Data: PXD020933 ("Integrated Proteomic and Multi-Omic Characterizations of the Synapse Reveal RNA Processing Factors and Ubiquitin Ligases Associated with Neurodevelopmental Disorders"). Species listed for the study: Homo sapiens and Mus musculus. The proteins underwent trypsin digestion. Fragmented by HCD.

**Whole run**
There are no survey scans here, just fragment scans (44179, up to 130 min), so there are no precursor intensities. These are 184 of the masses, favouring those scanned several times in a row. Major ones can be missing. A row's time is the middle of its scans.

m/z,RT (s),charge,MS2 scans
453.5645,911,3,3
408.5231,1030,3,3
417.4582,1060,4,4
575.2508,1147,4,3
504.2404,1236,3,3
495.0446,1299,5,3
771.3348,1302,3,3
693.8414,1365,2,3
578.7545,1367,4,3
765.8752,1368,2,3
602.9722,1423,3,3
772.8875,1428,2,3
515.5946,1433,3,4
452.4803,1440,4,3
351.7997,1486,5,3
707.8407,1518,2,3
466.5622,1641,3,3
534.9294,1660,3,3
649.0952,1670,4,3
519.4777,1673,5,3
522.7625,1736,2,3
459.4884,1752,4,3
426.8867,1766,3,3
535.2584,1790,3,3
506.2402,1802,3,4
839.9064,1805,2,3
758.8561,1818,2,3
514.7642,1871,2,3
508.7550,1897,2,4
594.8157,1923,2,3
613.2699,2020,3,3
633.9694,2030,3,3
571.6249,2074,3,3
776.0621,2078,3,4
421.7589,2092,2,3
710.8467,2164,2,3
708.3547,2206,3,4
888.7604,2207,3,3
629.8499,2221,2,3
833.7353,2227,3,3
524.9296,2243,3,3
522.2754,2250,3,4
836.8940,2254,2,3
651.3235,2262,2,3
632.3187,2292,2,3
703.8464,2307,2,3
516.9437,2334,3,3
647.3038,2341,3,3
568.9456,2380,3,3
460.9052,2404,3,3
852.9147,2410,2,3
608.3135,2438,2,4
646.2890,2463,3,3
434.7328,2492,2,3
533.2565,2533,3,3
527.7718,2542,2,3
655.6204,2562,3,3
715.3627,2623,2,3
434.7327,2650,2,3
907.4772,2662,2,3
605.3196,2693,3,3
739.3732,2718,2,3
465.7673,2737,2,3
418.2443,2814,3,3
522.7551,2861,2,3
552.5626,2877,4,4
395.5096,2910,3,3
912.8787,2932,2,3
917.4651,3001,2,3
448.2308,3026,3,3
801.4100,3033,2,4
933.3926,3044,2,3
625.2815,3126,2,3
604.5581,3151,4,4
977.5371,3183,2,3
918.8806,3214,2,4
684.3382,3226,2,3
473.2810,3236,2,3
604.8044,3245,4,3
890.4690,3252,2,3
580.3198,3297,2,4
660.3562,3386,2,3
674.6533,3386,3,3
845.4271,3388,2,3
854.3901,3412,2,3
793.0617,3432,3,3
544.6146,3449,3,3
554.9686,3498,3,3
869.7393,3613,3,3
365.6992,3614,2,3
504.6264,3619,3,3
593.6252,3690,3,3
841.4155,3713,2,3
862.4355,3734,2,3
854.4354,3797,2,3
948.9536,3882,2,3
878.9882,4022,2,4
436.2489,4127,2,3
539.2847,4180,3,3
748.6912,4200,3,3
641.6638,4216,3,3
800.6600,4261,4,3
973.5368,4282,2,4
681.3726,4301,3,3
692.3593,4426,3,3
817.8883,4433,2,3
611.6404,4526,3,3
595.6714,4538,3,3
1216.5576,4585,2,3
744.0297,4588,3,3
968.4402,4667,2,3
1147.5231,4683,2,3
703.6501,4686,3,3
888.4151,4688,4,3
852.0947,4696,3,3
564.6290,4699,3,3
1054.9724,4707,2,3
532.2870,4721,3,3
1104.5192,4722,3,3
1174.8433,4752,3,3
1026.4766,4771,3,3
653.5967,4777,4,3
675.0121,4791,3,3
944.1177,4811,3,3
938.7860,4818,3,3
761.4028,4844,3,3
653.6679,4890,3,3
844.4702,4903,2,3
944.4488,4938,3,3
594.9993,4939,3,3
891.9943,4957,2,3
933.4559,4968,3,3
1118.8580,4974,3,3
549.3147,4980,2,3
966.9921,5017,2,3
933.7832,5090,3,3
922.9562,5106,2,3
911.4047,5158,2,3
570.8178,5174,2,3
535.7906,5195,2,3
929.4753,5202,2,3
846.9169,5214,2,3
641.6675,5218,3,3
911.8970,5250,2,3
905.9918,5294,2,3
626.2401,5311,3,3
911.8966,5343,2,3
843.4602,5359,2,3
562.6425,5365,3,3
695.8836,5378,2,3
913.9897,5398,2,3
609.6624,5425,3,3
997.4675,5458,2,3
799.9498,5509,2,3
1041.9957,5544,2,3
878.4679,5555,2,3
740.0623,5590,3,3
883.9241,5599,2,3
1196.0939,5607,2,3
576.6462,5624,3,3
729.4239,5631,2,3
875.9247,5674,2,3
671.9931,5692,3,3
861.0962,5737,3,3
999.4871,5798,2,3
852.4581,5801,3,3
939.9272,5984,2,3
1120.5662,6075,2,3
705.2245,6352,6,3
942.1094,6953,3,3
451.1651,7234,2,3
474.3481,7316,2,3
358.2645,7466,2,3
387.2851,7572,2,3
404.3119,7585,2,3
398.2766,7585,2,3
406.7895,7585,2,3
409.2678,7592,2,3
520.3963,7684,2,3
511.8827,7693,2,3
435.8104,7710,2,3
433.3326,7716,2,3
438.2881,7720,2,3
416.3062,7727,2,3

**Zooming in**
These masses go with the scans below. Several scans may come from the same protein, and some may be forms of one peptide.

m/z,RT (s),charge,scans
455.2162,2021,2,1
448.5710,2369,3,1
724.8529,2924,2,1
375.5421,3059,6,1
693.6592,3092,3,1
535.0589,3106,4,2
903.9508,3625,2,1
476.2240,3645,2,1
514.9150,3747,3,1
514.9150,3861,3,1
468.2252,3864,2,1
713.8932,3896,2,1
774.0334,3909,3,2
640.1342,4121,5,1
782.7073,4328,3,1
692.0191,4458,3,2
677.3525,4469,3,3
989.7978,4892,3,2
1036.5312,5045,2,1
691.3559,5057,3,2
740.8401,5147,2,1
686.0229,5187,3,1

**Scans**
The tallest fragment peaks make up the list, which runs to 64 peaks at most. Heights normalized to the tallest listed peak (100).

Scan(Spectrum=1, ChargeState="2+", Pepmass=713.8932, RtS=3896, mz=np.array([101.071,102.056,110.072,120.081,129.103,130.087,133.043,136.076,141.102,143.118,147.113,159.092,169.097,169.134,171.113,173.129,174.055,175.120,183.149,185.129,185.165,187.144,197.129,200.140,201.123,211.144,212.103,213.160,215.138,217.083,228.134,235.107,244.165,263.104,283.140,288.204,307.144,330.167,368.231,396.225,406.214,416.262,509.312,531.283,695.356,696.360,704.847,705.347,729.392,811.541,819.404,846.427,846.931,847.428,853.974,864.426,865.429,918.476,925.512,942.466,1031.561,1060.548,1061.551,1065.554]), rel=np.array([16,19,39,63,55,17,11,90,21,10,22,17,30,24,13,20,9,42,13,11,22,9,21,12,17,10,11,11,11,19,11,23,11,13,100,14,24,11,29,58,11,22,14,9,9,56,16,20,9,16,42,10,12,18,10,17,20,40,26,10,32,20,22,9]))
Peak identities: 147.113 = y(1) +K, 307.144 = y(2) +C[Carbamidomethyl], 406.214 = y(3) +V, 819.404 = y(7), 918.476 = y(8) +V, 1031.561 = y(9) +L, 169.097 = b(2) +[Delta:H(2)C(2)]-AA, 283.140 = b(3) +N, 396.225 = b(4) +I, 509.312 = b(5) +L, 129.103 = y(1)-H2O, 130.087 = y(1)-NH3, 141.102 = a(2), 368.231 = a(4), 102.056 = immonium E, 133.043 = immonium C(cam)
Leading candidate: [Delta:H(2)C(2)]-AANILVGENLVC[Carbamidomethyl]K (strong, 90%)
Protein: Proto-oncogene tyrosine-protein kinase Src (SRC, P12931) (or a close relative)

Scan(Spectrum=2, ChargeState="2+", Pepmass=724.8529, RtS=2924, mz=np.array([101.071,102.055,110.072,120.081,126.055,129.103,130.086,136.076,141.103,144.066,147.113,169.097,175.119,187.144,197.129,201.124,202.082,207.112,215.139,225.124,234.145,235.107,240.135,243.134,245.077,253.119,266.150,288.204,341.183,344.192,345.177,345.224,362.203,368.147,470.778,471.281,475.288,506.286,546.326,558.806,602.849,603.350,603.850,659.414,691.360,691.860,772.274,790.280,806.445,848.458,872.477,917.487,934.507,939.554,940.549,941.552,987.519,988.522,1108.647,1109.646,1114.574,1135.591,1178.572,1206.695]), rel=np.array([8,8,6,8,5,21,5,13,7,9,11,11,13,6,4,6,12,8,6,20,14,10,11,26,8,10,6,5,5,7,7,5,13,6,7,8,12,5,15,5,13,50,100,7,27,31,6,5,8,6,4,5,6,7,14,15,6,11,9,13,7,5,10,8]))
Peak identities: 147.113 = y(1) +K, 234.145 = y(2) +S, 362.203 = y(3) +Q, 475.288 = y(4) +I, 546.326 = y(5) +A, 659.414 = y(6) +L, 806.445 = y(7) +M[Oxidation], 934.507 = y(8) +Q, 1178.572 = y(10) +DE, 129.103 = y(1)-H2O, 130.086 = y(1)-NH3, 344.192 = y(3)-H2O, 345.177 = y(3)-NH3, 1114.574 = y(10)-CH4SO, 253.119 = b(2)-H2O, 368.147 = b(3)-H2O, 144.066 = a(1), 243.134 = a(2), 101.071 = immonium Q, 102.055 = immonium E
Leading candidate: [Acetyl]-EVDEQM[Oxidation]LAIQSK (moderate, 75%)
Protein: Tubulin beta-3 chain (TUBB3, Q13509) (or a close relative), if the peptide is right

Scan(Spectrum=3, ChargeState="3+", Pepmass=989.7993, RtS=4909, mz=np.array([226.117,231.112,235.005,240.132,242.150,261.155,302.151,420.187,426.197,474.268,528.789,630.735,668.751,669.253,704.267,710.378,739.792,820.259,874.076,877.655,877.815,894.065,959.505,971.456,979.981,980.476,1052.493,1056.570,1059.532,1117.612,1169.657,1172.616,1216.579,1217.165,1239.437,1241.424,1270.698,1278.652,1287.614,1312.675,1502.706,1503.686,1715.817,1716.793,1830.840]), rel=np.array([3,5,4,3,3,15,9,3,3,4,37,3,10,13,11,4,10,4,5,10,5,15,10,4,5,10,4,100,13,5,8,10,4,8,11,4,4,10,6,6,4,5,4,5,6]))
Peak identities: 959.505 = y(9), 1056.570 = y(10) +P, 528.789 = y(10)^2+, 1169.657 = y(11) +L, 1270.698 = y(12) +T, 420.187 = b(4), 1239.437 = b(11), 1216.579 = y(23)-H2O^2+, 240.132 = int PAA
Leading candidate: FGQSPSC[Carbamidomethyl]AC[Carbamidomethyl]EDPAAAFTLPPDVATSTLR picked at isotope +1 (weak, 60%)
Protein: XK-related protein 4 (XKR4, Q5GH76), if the peptide is right

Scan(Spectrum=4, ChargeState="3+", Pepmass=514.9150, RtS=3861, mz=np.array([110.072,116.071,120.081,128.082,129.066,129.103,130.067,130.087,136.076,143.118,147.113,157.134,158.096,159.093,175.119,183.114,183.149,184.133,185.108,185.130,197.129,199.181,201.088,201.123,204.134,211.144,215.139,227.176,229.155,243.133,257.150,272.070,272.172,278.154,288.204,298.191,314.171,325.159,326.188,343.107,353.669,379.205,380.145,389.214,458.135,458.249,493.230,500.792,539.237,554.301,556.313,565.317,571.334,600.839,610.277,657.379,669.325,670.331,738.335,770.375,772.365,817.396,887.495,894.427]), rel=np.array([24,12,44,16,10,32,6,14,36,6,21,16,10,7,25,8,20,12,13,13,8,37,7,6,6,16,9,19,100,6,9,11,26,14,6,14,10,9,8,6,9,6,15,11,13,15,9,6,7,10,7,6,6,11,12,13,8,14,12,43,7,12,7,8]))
Peak identities: 175.119 = y(1) +R, 379.205 = y(3) +FG, 539.237 = y(4) +C[Carbamidomethyl], 610.277 = y(5) +A, 738.335 = y(6) +Q, 894.427 = y(8) +GV, 326.188 = b(2) +[Delta:H(2)C(2)]-LW, 325.159 = b(5)^2+ +ADH, 353.669 = b(6)^2+ +G, 298.191 = a(2), 110.072 = immonium H, 120.081 = immonium F, 159.093 = immonium W
Leading candidate: [Delta:H(2)C(2)]-LWADHGVQAC[Carbamidomethyl]FGR (moderate, 70%)
Protein: Guanine nucleotide-binding protein G(i) subunit alpha-2 (GNAI2, P04899), if the peptide is right

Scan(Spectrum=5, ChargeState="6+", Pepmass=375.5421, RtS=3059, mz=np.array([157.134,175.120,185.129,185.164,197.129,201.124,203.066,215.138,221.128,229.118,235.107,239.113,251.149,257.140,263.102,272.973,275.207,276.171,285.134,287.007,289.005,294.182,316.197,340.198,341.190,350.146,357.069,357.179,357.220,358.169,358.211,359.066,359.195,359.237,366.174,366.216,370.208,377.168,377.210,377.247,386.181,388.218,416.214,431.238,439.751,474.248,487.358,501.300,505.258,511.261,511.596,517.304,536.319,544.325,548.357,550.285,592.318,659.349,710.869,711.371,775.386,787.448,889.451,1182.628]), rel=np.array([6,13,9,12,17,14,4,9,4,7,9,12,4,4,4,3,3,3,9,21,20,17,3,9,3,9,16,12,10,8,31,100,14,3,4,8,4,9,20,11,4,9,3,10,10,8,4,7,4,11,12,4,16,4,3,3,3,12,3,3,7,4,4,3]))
Peak identities: 294.182 = y(2) +FK, 431.238 = y(3) +H, 544.325 = y(4) +L, 659.349 = y(5) +D, 787.448 = y(6) +K, 1182.628 = y(9) +FTF, 710.869 = y(11)^2+ +TH, 474.248 = y(11)^3+, 775.386 = y(12)^2+ +E, 550.285 = y(13)^3+ +V, 276.171 = y(2)-H2O, 711.371 = y(11)^2+ 13C
Leading candidate: VKTTGIVETHFTFKDLHFK (strong, 90%)
Protein: Guanine nucleotide-binding protein G(i) subunit alpha-2 (GNAI2, P04899) (or a close relative)

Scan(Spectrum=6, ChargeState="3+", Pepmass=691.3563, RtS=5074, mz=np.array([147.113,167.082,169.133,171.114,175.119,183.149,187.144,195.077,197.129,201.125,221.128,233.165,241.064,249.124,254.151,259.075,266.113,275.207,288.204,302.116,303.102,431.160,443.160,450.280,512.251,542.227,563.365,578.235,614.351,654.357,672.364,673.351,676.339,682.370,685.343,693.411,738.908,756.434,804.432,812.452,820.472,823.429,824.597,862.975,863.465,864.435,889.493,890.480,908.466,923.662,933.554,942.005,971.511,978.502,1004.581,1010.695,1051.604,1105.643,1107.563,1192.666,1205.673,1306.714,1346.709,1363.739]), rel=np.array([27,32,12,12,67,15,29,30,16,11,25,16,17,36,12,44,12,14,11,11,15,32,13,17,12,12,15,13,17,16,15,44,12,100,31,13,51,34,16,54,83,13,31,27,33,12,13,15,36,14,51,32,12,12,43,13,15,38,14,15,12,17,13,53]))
Peak identities: 175.119 = y(1) +R, 450.280 = y(3) +FK, 563.365 = y(4) +L, 820.472 = y(6) +QE, 933.554 = y(7) +I, 1004.581 = y(8) +A, 1105.643 = y(9) +T, 1192.666 = y(10) +S, 1306.714 = y(11) +N, 1363.739 = y(12) +G, 682.370 = y(12)^2+, 738.908 = y(13)^2+ +I, 812.452 = y(14)^2+ +F, 862.975 = y(15)^2+ +T, 1346.709 = y(12)-NH3, 431.160 = b(4)-H2O, 578.235 = b(5)-H2O, 685.343 = precursor-H2O^3+, 171.114 = int IG, 221.128 = int TF-CO, 249.124 = int TF
Leading candidate: [Delta:H(2)C(2)]-M[Oxidation]SSTFIGNSTAIQELFKR (moderate, 80%)
Protein: Tubulin beta-3 chain (TUBB3, Q13509), if the peptide is right

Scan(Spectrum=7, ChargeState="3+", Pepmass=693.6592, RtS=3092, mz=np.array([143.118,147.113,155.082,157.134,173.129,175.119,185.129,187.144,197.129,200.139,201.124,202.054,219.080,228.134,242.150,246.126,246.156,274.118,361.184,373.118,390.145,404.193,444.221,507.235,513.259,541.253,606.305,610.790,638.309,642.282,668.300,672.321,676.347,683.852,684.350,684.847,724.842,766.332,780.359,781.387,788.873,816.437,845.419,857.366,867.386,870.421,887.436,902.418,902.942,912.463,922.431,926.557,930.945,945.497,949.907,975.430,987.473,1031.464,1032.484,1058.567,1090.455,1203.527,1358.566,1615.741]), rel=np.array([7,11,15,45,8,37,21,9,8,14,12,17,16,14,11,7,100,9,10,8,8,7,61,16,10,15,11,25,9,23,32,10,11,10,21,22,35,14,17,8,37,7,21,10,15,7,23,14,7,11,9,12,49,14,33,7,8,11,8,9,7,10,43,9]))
Peak identities: 175.119 = y(1) +R, 246.156 = y(2) +A, 361.184 = y(3) +D, 887.436 = y(8), 444.221 = y(8)^2+, 610.790 = y(11)^2+ +FAD, 668.300 = y(12)^2+ +D, 724.842 = y(13)^2+ +I, 788.873 = y(14)^2+ +Q, 845.419 = y(15)^2+ +L, 930.945 = y(17)^2+ +GN, 219.080 = b(2) +AM[Oxidation], 390.145 = b(4) +GN, 780.359 = y(14)-NH3^2+, 922.431 = y(17)-NH3^2+, 155.082 = b(2)-CH4SO, 373.118 = b(4)-NH3, 672.321 = precursor-CH4SO^3+, 200.139 = int NL-CO, 228.134 = int NL, 242.150 = int LQ, 642.282 = int PSRADD
Leading candidate: AM[Oxidation]GNLQIDFADPSRADDAR (very strong, 99%)
Protein: Guanine nucleotide-binding protein G(i) subunit alpha-2 (GNAI2, P04899)

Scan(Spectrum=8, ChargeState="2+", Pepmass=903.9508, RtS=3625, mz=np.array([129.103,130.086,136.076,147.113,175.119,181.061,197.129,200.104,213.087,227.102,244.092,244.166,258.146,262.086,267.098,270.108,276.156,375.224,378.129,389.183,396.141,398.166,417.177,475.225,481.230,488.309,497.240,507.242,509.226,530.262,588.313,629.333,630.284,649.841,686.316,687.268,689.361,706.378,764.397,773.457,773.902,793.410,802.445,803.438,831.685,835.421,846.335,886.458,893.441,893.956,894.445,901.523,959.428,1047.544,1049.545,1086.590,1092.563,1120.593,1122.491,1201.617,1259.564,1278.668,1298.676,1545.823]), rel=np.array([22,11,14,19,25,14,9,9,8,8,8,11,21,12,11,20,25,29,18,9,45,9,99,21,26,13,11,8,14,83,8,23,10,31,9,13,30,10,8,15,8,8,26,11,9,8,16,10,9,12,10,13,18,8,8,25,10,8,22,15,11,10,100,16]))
Peak identities: 175.119 = y(1) +R, 764.397 = y(8), 835.421 = y(9) +A, 1049.545 = y(11) +TL, 1120.593 = y(12) +A, 1278.668 = y(14) +SA, 1545.823 = y(17) +PGL, 262.086 = b(2) +NM[Oxidation]
Leading candidate: NM[Oxidation]PGLSAATLASLGGTSSR (strong, 90%)
Protein: Leucine-rich repeat flightless-interacting protein 1 (LRRFIP1, Q32MZ4)

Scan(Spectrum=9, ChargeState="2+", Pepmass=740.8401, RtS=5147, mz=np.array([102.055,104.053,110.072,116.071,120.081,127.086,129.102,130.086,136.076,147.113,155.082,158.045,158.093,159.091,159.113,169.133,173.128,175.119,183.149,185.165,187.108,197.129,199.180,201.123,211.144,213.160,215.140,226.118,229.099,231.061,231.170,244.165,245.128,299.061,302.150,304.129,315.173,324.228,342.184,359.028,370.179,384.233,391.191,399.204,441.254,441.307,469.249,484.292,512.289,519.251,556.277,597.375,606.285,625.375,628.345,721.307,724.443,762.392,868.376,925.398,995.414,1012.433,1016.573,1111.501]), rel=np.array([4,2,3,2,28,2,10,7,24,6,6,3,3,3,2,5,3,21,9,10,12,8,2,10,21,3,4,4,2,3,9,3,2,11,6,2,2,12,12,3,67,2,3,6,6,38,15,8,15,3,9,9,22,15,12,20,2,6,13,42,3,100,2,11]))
Peak identities: 175.119 = y(1) +R, 391.191 = y(3) +SE, 519.251 = y(4) +Q, 606.285 = y(5) +S, 721.307 = y(6) +D, 868.376 = y(7) +F, 925.398 = y(8) +G, 1012.433 = y(9) +S, 1111.501 = y(10) +V, 370.179 = b(3) +C[Pyro-carbamidomethyl]LL, 469.249 = b(4) +V, 556.277 = b(5) +S, 158.093 = y(1)-NH3, 995.414 = y(9)-NH3, 229.099 = a(2), 342.184 = a(3), 441.254 = a(4), 159.113 = int VS-CO, 185.165 = int LV-CO, 187.108 = int VS, 213.160 = int LV, 102.055 = immonium E, 120.081 = immonium F
Leading candidate: C[Pyro-carbamidomethyl]LLVSGFDSQSER (moderate, 70%)
Protein: Coronin-7 (CORO7, P57737), if the peptide is right

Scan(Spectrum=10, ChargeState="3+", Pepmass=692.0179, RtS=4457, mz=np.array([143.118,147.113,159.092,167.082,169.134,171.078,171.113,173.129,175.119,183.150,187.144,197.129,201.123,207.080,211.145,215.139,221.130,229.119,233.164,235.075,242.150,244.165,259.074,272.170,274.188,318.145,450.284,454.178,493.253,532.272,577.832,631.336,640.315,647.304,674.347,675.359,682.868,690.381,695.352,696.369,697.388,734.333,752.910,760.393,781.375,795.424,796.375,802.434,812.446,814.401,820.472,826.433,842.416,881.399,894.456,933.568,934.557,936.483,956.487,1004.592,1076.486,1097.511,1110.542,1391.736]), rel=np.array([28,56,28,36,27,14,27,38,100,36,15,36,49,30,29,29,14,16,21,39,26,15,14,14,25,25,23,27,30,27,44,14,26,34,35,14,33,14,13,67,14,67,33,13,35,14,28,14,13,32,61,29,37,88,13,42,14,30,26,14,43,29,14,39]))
Peak identities: 175.119 = y(1) +R, 450.284 = y(3) +FK, 820.472 = y(6) +QEL, 933.568 = y(7) +I, 1004.592 = y(8) +A, 1391.736 = y(12), 696.369 = y(12)^2+, 752.910 = y(13)^2+ +I, 235.075 = b(2) +M[Oxidation]S, 171.078 = b(2)-CH4SO, 207.080 = a(2)
Leading candidate: M[Oxidation]SSTFIGNS[Formyl]TAIQELFKR (moderate, 70%); or M[Oxidation]SSTFIGNST[Formyl]AIQELFKR (very weak, 15%)
These differ only in where the modification sits.
Protein: Tubulin beta-3 chain (TUBB3, Q13509)

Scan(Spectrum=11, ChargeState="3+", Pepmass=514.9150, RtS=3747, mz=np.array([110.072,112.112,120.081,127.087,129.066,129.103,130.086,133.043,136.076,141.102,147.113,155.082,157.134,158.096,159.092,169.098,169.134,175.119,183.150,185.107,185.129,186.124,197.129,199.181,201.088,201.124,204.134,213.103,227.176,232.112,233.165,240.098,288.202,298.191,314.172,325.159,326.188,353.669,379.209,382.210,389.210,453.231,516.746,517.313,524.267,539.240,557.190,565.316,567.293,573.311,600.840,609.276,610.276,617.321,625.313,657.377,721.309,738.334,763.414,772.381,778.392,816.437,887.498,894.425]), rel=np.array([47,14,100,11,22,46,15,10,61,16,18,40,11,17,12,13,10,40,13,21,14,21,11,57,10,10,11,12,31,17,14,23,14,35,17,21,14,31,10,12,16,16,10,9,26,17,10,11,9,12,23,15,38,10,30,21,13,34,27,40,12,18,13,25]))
Peak identities: 175.119 = y(1) +R, 379.209 = y(3) +FG, 539.240 = y(4) +C[Carbamidomethyl], 610.276 = y(5) +A, 738.334 = y(6) +Q, 894.425 = y(8) +GV, 609.276 = y(11)^2+ +ADH, 326.188 = b(2) +[Delta:H(2)C(2)]-LW, 325.159 = b(5)^2+ +ADH, 353.669 = b(6)^2+ +G, 721.309 = y(6)-NH3, 112.112 = a(1), 298.191 = a(2), 110.072 = immonium H, 120.081 = immonium F, 133.043 = immonium C(cam), 159.092 = immonium W
Leading candidate: [Delta:H(2)C(2)]-LWADHGVQAC[Carbamidomethyl]FGR (strong, 85%)
Protein: Guanine nucleotide-binding protein G(i) subunit alpha-2 (GNAI2, P04899)

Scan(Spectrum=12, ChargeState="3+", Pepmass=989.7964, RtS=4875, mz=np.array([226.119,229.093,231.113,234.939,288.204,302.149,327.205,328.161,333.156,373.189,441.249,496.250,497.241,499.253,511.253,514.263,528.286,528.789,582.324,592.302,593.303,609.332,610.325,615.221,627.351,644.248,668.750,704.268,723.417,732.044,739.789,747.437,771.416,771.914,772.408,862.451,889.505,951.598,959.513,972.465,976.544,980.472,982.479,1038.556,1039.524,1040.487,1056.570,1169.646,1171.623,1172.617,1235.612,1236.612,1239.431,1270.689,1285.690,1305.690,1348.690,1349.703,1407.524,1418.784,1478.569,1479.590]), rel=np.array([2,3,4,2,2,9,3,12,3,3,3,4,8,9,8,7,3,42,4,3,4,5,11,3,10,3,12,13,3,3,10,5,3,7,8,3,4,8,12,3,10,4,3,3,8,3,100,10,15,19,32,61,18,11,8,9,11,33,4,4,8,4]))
Peak identities: 288.204 = y(2) +LR, 747.437 = y(7), 862.451 = y(8) +D, 959.513 = y(9) +P, 1056.570 = y(10) +P, 528.789 = y(10)^2+, 1169.646 = y(11) +L, 1270.689 = y(12) +T, 333.156 = b(3) +FGQ, 1239.431 = b(11), 1407.524 = b(13) +PA, 1478.569 = b(14) +A, 1038.556 = y(10)-H2O, 1039.524 = y(10)-NH3, 627.351 = y(12)-NH3^2+, 771.416 = y(15)-H2O^2+, 771.914 = y(15)-NH3^2+, 772.408 = y(15)-NH3^2+ 13C
Leading candidate: FGQSPSC[Carbamidomethyl]AC[Carbamidomethyl]EDPAAAFTLPPDVATSTLR picked at isotope +1 (strong, 90%)
Protein: XK-related protein 4 (XKR4, Q5GH76)

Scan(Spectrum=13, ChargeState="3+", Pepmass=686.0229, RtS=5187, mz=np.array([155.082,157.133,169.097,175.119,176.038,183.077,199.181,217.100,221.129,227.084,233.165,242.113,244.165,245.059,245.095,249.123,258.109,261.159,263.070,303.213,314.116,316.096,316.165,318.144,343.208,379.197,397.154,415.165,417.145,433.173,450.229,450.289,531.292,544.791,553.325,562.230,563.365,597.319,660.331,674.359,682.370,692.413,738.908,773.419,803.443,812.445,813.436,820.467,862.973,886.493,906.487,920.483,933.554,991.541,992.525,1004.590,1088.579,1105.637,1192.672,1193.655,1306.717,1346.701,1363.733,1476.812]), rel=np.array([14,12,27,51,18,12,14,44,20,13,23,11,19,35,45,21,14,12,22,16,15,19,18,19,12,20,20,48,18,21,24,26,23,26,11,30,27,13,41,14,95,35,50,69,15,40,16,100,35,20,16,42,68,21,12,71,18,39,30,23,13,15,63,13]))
Peak identities: 175.119 = y(1) +R, 303.213 = y(2) +K, 450.289 = y(3) +F, 563.365 = y(4) +L, 692.413 = y(5) +E, 820.467 = y(6) +Q, 933.554 = y(7) +I, 1004.590 = y(8) +A, 1105.637 = y(9) +T, 553.325 = y(9)^2+, 1192.672 = y(10) +S, 1306.717 = y(11) +N, 1363.733 = y(12) +G, 682.370 = y(12)^2+, 1476.812 = y(13) +I, 738.908 = y(13)^2+, 812.445 = y(14)^2+ +F, 862.973 = y(15)^2+ +T, 906.487 = y(16)^2+ +S, 245.095 = b(2) +[Delta:H(2)C(2)]-MS, 433.173 = b(4) +ST, 803.443 = y(6)-NH3, 1346.701 = y(12)-NH3, 227.084 = b(2)-H2O, 314.116 = b(3)-H2O, 415.165 = b(4)-H2O, 562.230 = b(5)-H2O, 217.100 = a(2), 221.129 = int TF-CO, 233.165 = int FI-CO, 249.123 = int TF, 258.109 = int QE, 261.159 = int FI
Leading candidate: [Delta:H(2)C(2)]-MSSTFIGNSTAIQELFKR (strong, 85%)
Protein: Tubulin beta-3 chain (TUBB3, Q13509)

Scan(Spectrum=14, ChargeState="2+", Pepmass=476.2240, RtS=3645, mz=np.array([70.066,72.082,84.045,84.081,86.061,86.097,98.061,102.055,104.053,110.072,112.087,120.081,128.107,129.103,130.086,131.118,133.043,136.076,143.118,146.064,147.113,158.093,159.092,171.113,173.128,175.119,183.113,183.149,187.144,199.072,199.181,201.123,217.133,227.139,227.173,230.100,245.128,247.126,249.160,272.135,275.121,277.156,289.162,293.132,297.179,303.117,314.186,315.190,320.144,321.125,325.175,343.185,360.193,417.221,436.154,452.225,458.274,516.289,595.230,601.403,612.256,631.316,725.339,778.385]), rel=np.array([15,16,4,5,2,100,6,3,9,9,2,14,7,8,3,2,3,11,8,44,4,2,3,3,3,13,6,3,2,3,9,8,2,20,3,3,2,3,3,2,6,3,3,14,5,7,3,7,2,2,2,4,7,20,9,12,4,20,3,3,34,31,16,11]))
Peak identities: 175.119 = y(1) +R, 417.221 = y(4) +GGQ, 516.289 = y(5) +V, 631.316 = y(6) +D, 778.385 = y(7) +F, 321.125 = b(2) +[Delta:H(2)C(2)]-M[Oxidation]F, 436.154 = b(3) +D, 158.093 = y(1)-NH3, 303.117 = b(2)-H2O, 146.064 = a(1), 293.132 = a(2), 72.082 = immonium V, 84.045 = immonium Q-NH3, 104.053 = immonium M, 112.087 = immonium R-NH3, 120.081 = immonium F
Leading candidate: [Delta:H(2)C(2)]-M[Oxidation]FDVGGQR (strong, 90%)
Protein: Guanine nucleotide-binding protein G(i) subunit alpha-2 (GNAI2, P04899) (or a close relative)

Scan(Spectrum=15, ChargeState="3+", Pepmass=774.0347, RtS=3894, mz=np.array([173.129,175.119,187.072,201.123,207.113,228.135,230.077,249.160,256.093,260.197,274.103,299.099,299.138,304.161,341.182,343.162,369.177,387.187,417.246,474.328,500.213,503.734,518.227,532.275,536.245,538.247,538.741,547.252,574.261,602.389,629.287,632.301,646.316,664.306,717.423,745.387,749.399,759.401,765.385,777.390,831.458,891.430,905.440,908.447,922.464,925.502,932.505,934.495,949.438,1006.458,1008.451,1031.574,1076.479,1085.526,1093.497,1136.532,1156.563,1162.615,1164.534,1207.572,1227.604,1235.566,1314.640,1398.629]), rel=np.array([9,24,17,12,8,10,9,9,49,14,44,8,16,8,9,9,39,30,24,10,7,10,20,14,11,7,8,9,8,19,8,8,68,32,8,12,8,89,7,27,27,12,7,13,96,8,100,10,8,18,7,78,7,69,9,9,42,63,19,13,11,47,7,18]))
Peak identities: 175.119 = y(1) +R, 304.161 = y(2) +E, 417.246 = y(3) +L, 532.275 = y(4) +D, 646.316 = y(5) +N, 759.401 = y(6) +L, 922.464 = y(7) +Y, 1085.526 = y(8) +Y, 1156.563 = y(9) +A, 1227.604 = y(10) +A, 1314.640 = y(11) +S, 536.245 = b(4), 664.306 = b(5) +Q, 777.390 = b(6) +L, 891.430 = b(7) +N, 1006.458 = b(8) +D, 503.734 = b(8)^2+, 1093.497 = b(9) +S, 547.252 = b(9)^2+, 1164.534 = b(10) +A, 1235.566 = b(11) +A, 1398.629 = b(12) +Y, 629.287 = y(5)-NH3, 905.440 = y(7)-NH3, 538.247 = b(9)-H2O^2+, 538.741 = b(9)-NH3^2+, 749.399 = a(6), 1136.532 = a(10), 1207.572 = a(11), 228.135 = int LN, 230.077 = int ND, 343.162 = int LND
Leading candidate: SREYQLNDSAAYYLNDLER (very strong, 99%)
Protein: Guanine nucleotide-binding protein G(i) subunit alpha-2 (GNAI2, P04899)
Probably mixed in: DASLMVTNDGATILK [z=2] - 187.072 = b(2), 260.197 = y(2), 274.103 = b(3), 387.187 = b(4), 474.328 = y(4), 518.227 = b(5), 602.389 = y(6), 831.458 = y(8), 932.505 = y(9), 1031.574 = y(10), 1162.615 = y(11)

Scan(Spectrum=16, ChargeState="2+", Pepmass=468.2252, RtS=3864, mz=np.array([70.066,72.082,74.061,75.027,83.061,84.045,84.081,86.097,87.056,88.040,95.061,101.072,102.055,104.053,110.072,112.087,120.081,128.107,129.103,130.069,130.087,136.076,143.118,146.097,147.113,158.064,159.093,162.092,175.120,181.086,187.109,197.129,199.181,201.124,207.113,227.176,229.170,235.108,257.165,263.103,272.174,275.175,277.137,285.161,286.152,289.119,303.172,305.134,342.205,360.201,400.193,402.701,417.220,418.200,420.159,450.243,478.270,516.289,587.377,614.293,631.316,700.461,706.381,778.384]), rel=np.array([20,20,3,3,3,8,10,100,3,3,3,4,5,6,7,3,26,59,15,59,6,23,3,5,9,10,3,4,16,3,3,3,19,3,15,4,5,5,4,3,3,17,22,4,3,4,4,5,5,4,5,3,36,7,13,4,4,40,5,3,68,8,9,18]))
Against scan 14, the neutral mass is about 16.00 Da lighter. Shared peaks include scan 14's y(1), y(4), y(5), y(6) and y(7). Shifted by that mass: that scan's b(2) to 305.134, b(3) to 420.159.
Peak identities: 175.120 = y(1) +R, 360.201 = y(3) +GQ, 417.220 = y(4) +G, 516.289 = y(5) +V, 631.316 = y(6) +D, 778.384 = y(7) +F, 158.064 = b(1) +[Delta:H(2)C(2)]-M, 305.134 = b(2) +F, 420.159 = b(3) +D, 286.152 = y(2)-NH3, 400.193 = y(4)-NH3, 614.293 = y(6)-NH3, 130.069 = a(1), 277.137 = a(2), 235.108 = int FD-CO, 263.103 = int FD, 72.082 = immonium V, 84.045 = immonium Q-NH3, 88.040 = immonium D, 101.072 = immonium Q, 104.053 = immonium M, 112.087 = immonium R-NH3, 120.081 = immonium F
Leading candidate: [Delta:H(2)C(2)]-MFDVGGQR (strong, 90%)
Protein: Guanine nucleotide-binding protein G(i) subunit alpha-2 (GNAI2, P04899) (or a close relative)

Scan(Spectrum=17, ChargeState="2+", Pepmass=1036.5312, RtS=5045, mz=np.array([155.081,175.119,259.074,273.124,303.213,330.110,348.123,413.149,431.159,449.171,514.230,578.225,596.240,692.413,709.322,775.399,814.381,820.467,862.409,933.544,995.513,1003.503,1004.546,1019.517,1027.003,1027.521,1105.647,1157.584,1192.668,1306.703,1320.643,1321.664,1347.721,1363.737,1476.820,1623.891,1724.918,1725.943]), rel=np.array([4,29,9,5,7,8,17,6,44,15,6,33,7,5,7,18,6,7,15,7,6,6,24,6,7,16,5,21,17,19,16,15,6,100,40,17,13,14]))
Relative to scan 13, the neutral mass is about 16.00 Da heavier. Recurring here: scan 13's y(5), y(6), y(7), y(9), y(10), y(11), y(12) and y(13). Shifted by that mass: scan 13's b(4) to 449.171.
Peak identities: 175.119 = y(1) +R, 303.213 = y(2) +K, 692.413 = y(5) +ELF, 820.467 = y(6) +Q, 933.544 = y(7) +I, 1105.647 = y(9) +TA, 1192.668 = y(10) +S, 1306.703 = y(11) +N, 1363.737 = y(12) +G, 1476.820 = y(13) +I, 1623.891 = y(14) +F, 1724.918 = y(15) +T, 348.123 = b(3) +[Delta:H(2)C(2)]-M[Oxidation]SS, 449.171 = b(4) +T, 596.240 = b(5) +F, 709.322 = b(6) +I, 330.110 = b(3)-H2O, 431.159 = b(4)-H2O, 578.225 = b(5)-H2O, 1027.521 = precursor-H2O^2+
Leading candidate: [Delta:H(2)C(2)]-M[Oxidation]SSTFIGNSTAIQELFKR (strong, 90%)
Protein: Tubulin beta-3 chain (TUBB3, Q13509)

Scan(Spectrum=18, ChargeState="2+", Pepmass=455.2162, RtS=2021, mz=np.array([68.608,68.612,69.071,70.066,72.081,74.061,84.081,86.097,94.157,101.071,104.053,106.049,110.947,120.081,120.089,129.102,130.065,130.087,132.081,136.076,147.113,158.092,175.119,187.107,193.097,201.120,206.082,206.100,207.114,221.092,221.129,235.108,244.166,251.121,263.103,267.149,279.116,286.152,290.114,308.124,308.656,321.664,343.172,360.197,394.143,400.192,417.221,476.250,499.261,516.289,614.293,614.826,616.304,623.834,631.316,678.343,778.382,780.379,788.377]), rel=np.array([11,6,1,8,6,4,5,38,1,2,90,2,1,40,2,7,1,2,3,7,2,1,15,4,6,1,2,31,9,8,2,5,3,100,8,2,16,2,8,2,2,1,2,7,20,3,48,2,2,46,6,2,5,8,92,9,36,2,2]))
Relative to scan 16, the neutral mass is about 26.02 Da lighter. The peaks in common include scan 16's y(1), y(3), y(4), y(5), y(6) and y(7). Shifted by that mass: that scan's b(2) to 279.116, b(3) to 394.143.
Peak identities: 175.119 = y(1) +R, 360.197 = y(3) +GQ, 417.221 = y(4) +G, 516.289 = y(5) +V, 631.316 = y(6) +D, 778.382 = y(7) +F, 279.116 = b(2) +MF, 394.143 = b(3) +D, 158.092 = y(1)-NH3, 286.152 = y(2)-NH3, 343.172 = y(3)-NH3, 400.192 = y(4)-NH3, 499.261 = y(5)-NH3, 614.293 = y(6)-NH3, 251.121 = a(2), 235.108 = int FD-CO, 263.103 = int FD, 72.081 = immonium V, 101.071 = immonium Q, 104.053 = immonium M, 120.081 = immonium F
Leading candidate: MFDVGGQR (very strong, 99%)
Protein: Guanine nucleotide-binding protein G(i) subunit alpha-2 (GNAI2, P04899) (or a close relative)

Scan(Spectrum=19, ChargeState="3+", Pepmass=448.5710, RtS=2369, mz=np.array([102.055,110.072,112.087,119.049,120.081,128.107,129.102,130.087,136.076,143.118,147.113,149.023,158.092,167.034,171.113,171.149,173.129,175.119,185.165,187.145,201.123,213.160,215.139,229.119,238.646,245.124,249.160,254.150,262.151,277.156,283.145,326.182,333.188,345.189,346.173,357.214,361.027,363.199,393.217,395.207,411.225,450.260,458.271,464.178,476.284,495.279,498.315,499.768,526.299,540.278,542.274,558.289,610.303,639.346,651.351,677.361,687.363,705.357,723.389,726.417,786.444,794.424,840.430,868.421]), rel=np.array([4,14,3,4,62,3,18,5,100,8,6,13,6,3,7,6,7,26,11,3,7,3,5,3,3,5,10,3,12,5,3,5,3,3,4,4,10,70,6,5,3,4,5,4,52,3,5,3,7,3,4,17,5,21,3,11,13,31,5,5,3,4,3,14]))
Peak identities: 175.119 = y(1) +R, 262.151 = y(2) +S, 363.199 = y(3) +T, 476.284 = y(4) +I, 238.646 = y(4)^2+, 639.346 = y(5) +Y, 357.214 = b(3) +KLD, 558.289 = b(6) +SGG, 705.357 = b(7) +F, 868.421 = b(8) +Y, 158.092 = y(1)-NH3, 245.124 = y(2)-NH3, 345.189 = y(3)-H2O, 346.173 = y(3)-NH3, 458.271 = y(4)-H2O, 540.278 = b(6)-H2O, 677.361 = a(7), 840.430 = a(8), 187.145 = int IT-CO, 201.123 = int LD-CO, 215.139 = int IT, 229.119 = int LD, 249.160 = int YI-CO, 277.156 = int YI, 112.087 = immonium R-NH3, 120.081 = immonium F, 136.076 = immonium Y
Leading candidate: KLDSGGFYITSR (very strong, 99%)
Protein: Proto-oncogene tyrosine-protein kinase Src (SRC, P12931)

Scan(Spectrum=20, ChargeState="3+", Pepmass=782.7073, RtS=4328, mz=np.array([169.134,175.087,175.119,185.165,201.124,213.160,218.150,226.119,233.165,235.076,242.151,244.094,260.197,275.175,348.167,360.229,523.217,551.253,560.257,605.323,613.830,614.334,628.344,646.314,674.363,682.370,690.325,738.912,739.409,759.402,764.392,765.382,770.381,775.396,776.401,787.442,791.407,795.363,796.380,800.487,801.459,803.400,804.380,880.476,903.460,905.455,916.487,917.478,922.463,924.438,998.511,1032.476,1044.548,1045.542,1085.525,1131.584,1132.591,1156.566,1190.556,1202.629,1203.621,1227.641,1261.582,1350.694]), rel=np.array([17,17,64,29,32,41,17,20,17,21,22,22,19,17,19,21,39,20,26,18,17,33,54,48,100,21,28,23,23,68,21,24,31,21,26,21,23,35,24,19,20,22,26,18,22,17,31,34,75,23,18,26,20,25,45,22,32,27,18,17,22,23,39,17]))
Peak identities: 175.119 = y(1) +R, 646.314 = y(5), 759.402 = y(6) +L, 922.463 = y(7) +Y, 1085.525 = y(8) +Y, 1156.566 = y(9) +A, 690.325 = b(5), 803.400 = b(6) +L, 1032.476 = b(8) +ND, 560.257 = b(9)^2+ +S, 1190.556 = b(10) +A, 1261.582 = b(11) +A, 551.253 = b(9)-H2O^2+
Leading candidate: [Delta:H(2)C(2)]-SREYQLNDSAAYYLNDLER (very weak, 30%)
Protein: Guanine nucleotide-binding protein G(i) subunit alpha-2 (GNAI2, P04899), if the peptide is right

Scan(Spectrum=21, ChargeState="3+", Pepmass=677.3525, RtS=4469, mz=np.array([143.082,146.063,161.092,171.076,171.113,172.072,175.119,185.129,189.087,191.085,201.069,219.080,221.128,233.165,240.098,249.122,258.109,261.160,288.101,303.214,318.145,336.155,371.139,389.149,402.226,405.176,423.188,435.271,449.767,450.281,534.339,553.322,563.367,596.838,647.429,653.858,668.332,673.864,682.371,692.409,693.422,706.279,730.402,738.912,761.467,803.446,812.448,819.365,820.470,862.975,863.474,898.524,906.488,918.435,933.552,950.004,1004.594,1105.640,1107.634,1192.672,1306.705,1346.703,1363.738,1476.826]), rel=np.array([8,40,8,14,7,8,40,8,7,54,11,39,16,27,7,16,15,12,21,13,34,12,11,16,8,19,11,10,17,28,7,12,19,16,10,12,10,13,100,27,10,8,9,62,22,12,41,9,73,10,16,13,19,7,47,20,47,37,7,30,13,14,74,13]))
Compared with scan 13, the neutral mass is about 26.01 Da lighter. The peaks in common include scan 13's y(11), y(12), y(12)^2+, y(13), y(13)^2+, y(14)^2+, y(15)^2+ and y(16)^2+. Moved by the same mass: scan 13's b(2) to 219.080.
Peak identities: 175.119 = y(1) +R, 303.214 = y(2) +K, 450.281 = y(3) +F, 563.367 = y(4) +L, 692.409 = y(5) +E, 820.470 = y(6) +Q, 933.552 = y(7) +I, 1004.594 = y(8) +A, 1105.640 = y(9) +T, 553.322 = y(9)^2+, 1192.672 = y(10) +S, 596.838 = y(10)^2+, 1306.705 = y(11) +N, 653.858 = y(11)^2+, 1363.738 = y(12) +G, 682.371 = y(12)^2+, 1476.826 = y(13) +I, 738.912 = y(13)^2+, 812.448 = y(14)^2+ +F, 862.975 = y(15)^2+ +T, 906.488 = y(16)^2+ +S, 950.004 = y(17)^2+ +S, 219.080 = b(2) +MS, 803.446 = y(6)-NH3, 402.226 = y(6)-NH3^2+, 1346.703 = y(12)-NH3, 673.864 = y(12)-NH3^2+, 730.402 = y(13)-NH3^2+, 201.069 = b(2)-H2O, 288.101 = b(3)-H2O, 389.149 = b(4)-H2O, 191.085 = a(2), 161.092 = int ST-CO, 171.076 = int ST-H2O, 171.113 = int IG, 172.072 = int GN, 185.129 = int AI, 189.087 = int ST, 221.128 = int TF-CO, 233.165 = int FI-CO, 240.098 = int QE-H2O, 249.122 = int TF, 258.109 = int QE, 261.160 = int FI, 318.145 = int STF-H2O, 336.155 = int STF, 423.188 = int SSTF, 863.474 = y(15)^2+ 13C
Leading candidate: MSSTFIGNSTAIQELFKR (very strong, 98%)
Protein: Tubulin beta-3 chain (TUBB3, Q13509)

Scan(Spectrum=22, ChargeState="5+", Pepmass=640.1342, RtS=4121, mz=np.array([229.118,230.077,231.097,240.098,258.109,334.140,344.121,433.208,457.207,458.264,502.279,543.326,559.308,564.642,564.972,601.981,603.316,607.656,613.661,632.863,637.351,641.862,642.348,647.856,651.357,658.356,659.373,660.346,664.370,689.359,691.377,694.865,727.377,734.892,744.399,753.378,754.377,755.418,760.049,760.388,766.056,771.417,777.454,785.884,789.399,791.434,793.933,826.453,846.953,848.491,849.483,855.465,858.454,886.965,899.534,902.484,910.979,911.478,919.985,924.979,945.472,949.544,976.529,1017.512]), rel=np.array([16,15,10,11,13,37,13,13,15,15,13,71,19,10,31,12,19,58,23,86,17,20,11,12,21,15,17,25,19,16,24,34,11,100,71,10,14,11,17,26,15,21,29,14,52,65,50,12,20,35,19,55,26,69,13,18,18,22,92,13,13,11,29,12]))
Peak identities: 664.370 = y(5), 777.454 = y(6) +I, 848.491 = y(7) +A, 949.544 = y(8) +T, 734.892 = y(13)^2+, 1017.512 = b(28)^3+
Leading candidate: VAVC[Carbamidomethyl]DIPPRGLKM[Oxidation]SSTFIGN[Deamidated]STAIQELFK (weak, 60%); or VAVC[Carbamidomethyl]DIPPRGLKM[Oxidation]SSTFIGNSTAIQELFK picked at isotope +1 (very weak, 25%)
Deamidation and a 13C precursor both add about 1 Da.
Protein: Tubulin beta-3 chain (TUBB3, Q13509)

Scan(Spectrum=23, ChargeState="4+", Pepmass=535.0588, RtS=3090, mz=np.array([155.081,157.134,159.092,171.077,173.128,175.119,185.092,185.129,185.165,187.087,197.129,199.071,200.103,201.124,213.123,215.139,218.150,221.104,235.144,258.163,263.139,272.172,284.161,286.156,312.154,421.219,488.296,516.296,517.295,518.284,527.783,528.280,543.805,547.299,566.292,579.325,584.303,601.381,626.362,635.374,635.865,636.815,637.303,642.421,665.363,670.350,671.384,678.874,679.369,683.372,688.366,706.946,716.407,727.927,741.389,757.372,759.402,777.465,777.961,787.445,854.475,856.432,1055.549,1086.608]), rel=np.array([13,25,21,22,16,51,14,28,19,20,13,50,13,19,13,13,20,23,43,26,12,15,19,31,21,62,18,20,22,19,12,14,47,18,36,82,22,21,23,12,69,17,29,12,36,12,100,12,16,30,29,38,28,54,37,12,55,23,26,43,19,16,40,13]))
Peak identities: 175.119 = y(1) +R, 488.296 = y(4) +ANK, 601.381 = y(5) +L, 716.407 = y(6) +D, 787.445 = y(7) +A, 1086.608 = y(10) +GNK, 543.805 = y(10)^2+, 579.325 = y(11)^2+ +A, 635.865 = y(12)^2+ +L, 671.384 = y(13)^2+ +A, 727.927 = y(14)^2+ +I, 777.465 = y(15)^2+ +V, 200.103 = b(2) +QA, 584.303 = b(6), 683.372 = b(7) +V, 566.292 = b(6)-H2O, 665.363 = b(7)-H2O, 777.961 = y(15)^2+ 13C
Leading candidate: QASPSIVIALAGNKADLANKR (very strong, 99%)
Protein: Ras-related protein Rab-5B (RAB5B, P61020)
Probably mixed in: VWYVSNIDGTHIAK [z=3] - 218.150 = y(2), 286.156 = b(2), 626.362 = y(6), 741.389 = y(7), 854.475 = y(8), 1055.549 = y(10)

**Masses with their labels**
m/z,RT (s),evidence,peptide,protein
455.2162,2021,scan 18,MFDVGGQR,GNAI2 (or a close relative)
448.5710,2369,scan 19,KLDSGGFYITSR,SRC
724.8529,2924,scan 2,[Acetyl]-EVDEQM[Oxidation]LAIQSK (uncertain),"TUBB3 (or a close relative), if the peptide is right"
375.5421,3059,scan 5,VKTTGIVETHFTFKDLHFK,GNAI2 (or a close relative)
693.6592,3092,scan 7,AM[Oxidation]GNLQIDFADPSRADDAR,GNAI2
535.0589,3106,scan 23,QASPSIVIALAGNKADLANKR,RAB5B
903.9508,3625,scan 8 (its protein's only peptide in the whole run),NM[Oxidation]PGLSAATLASLGGTSSR,LRRFIP1 (rests on one peptide)
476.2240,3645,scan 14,[Delta:H(2)C(2)]-M[Oxidation]FDVGGQR,GNAI2 (or a close relative)
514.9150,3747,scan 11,[Delta:H(2)C(2)]-LWADHGVQAC[Carbamidomethyl]FGR,GNAI2
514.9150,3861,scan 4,[Delta:H(2)C(2)]-LWADHGVQAC[Carbamidomethyl]FGR (uncertain),"GNAI2, if the peptide is right"
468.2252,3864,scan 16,[Delta:H(2)C(2)]-MFDVGGQR,GNAI2 (or a close relative)
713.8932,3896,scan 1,[Delta:H(2)C(2)]-AANILVGENLVC[Carbamidomethyl]K,SRC (or a close relative)
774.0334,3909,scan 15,SREYQLNDSAAYYLNDLER,GNAI2
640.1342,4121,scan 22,VAVC[Carbamidomethyl]DIPPRGLKM[Oxidation]SSTFIGN[Deamidated]STAIQELFK (uncertain),TUBB3
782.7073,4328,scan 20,[Delta:H(2)C(2)]-SREYQLNDSAAYYLNDLER (only a guess),"GNAI2, if the peptide is right"
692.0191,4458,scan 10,M[Oxidation]SSTFIGNS[Formyl]TAIQELFKR (site uncertain),TUBB3
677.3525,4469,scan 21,MSSTFIGNSTAIQELFKR,TUBB3
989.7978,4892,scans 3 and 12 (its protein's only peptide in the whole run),FGQSPSC[Carbamidomethyl]AC[Carbamidomethyl]EDPAAAFTLPPDVATSTLR picked at isotope +1,XKR4 (rests on one peptide)
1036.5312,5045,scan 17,[Delta:H(2)C(2)]-M[Oxidation]SSTFIGNSTAIQELFKR,TUBB3
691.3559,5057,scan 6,[Delta:H(2)C(2)]-M[Oxidation]SSTFIGNSTAIQELFKR (uncertain),"TUBB3, if the peptide is right"
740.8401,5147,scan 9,C[Pyro-carbamidomethyl]LLVSGFDSQSER (uncertain),"CORO7, if the peptide is right"
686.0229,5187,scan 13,[Delta:H(2)C(2)]-MSSTFIGNSTAIQELFKR,TUBB3

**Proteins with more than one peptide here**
- Scans 1 and 19: 2 peptides of Proto-oncogene tyrosine-protein kinase Src (SRC, P12931). These scans cover residues 209-220 and 392-404 of its 536 residues. 1 of the peptides could also come from a close relative.
- Scans 5, 7, 11, 14, 15, 16 and 18: 5 peptides of Guanine nucleotide-binding protein G(i) subunit alpha-2 (GNAI2, P04899). These scans cover residues 87-105, 131-162 and 180-206 of its 355 residues. 2 of the peptides could also come from a close relative. Scans 4 and 20 may belong here too.
- Scans 10, 13, 17, 21 and 22: 2 peptides of Tubulin beta-3 chain (TUBB3, Q13509). These scans cover residues 351-380 of its 450 residues. Scans 2 and 6 may belong here too.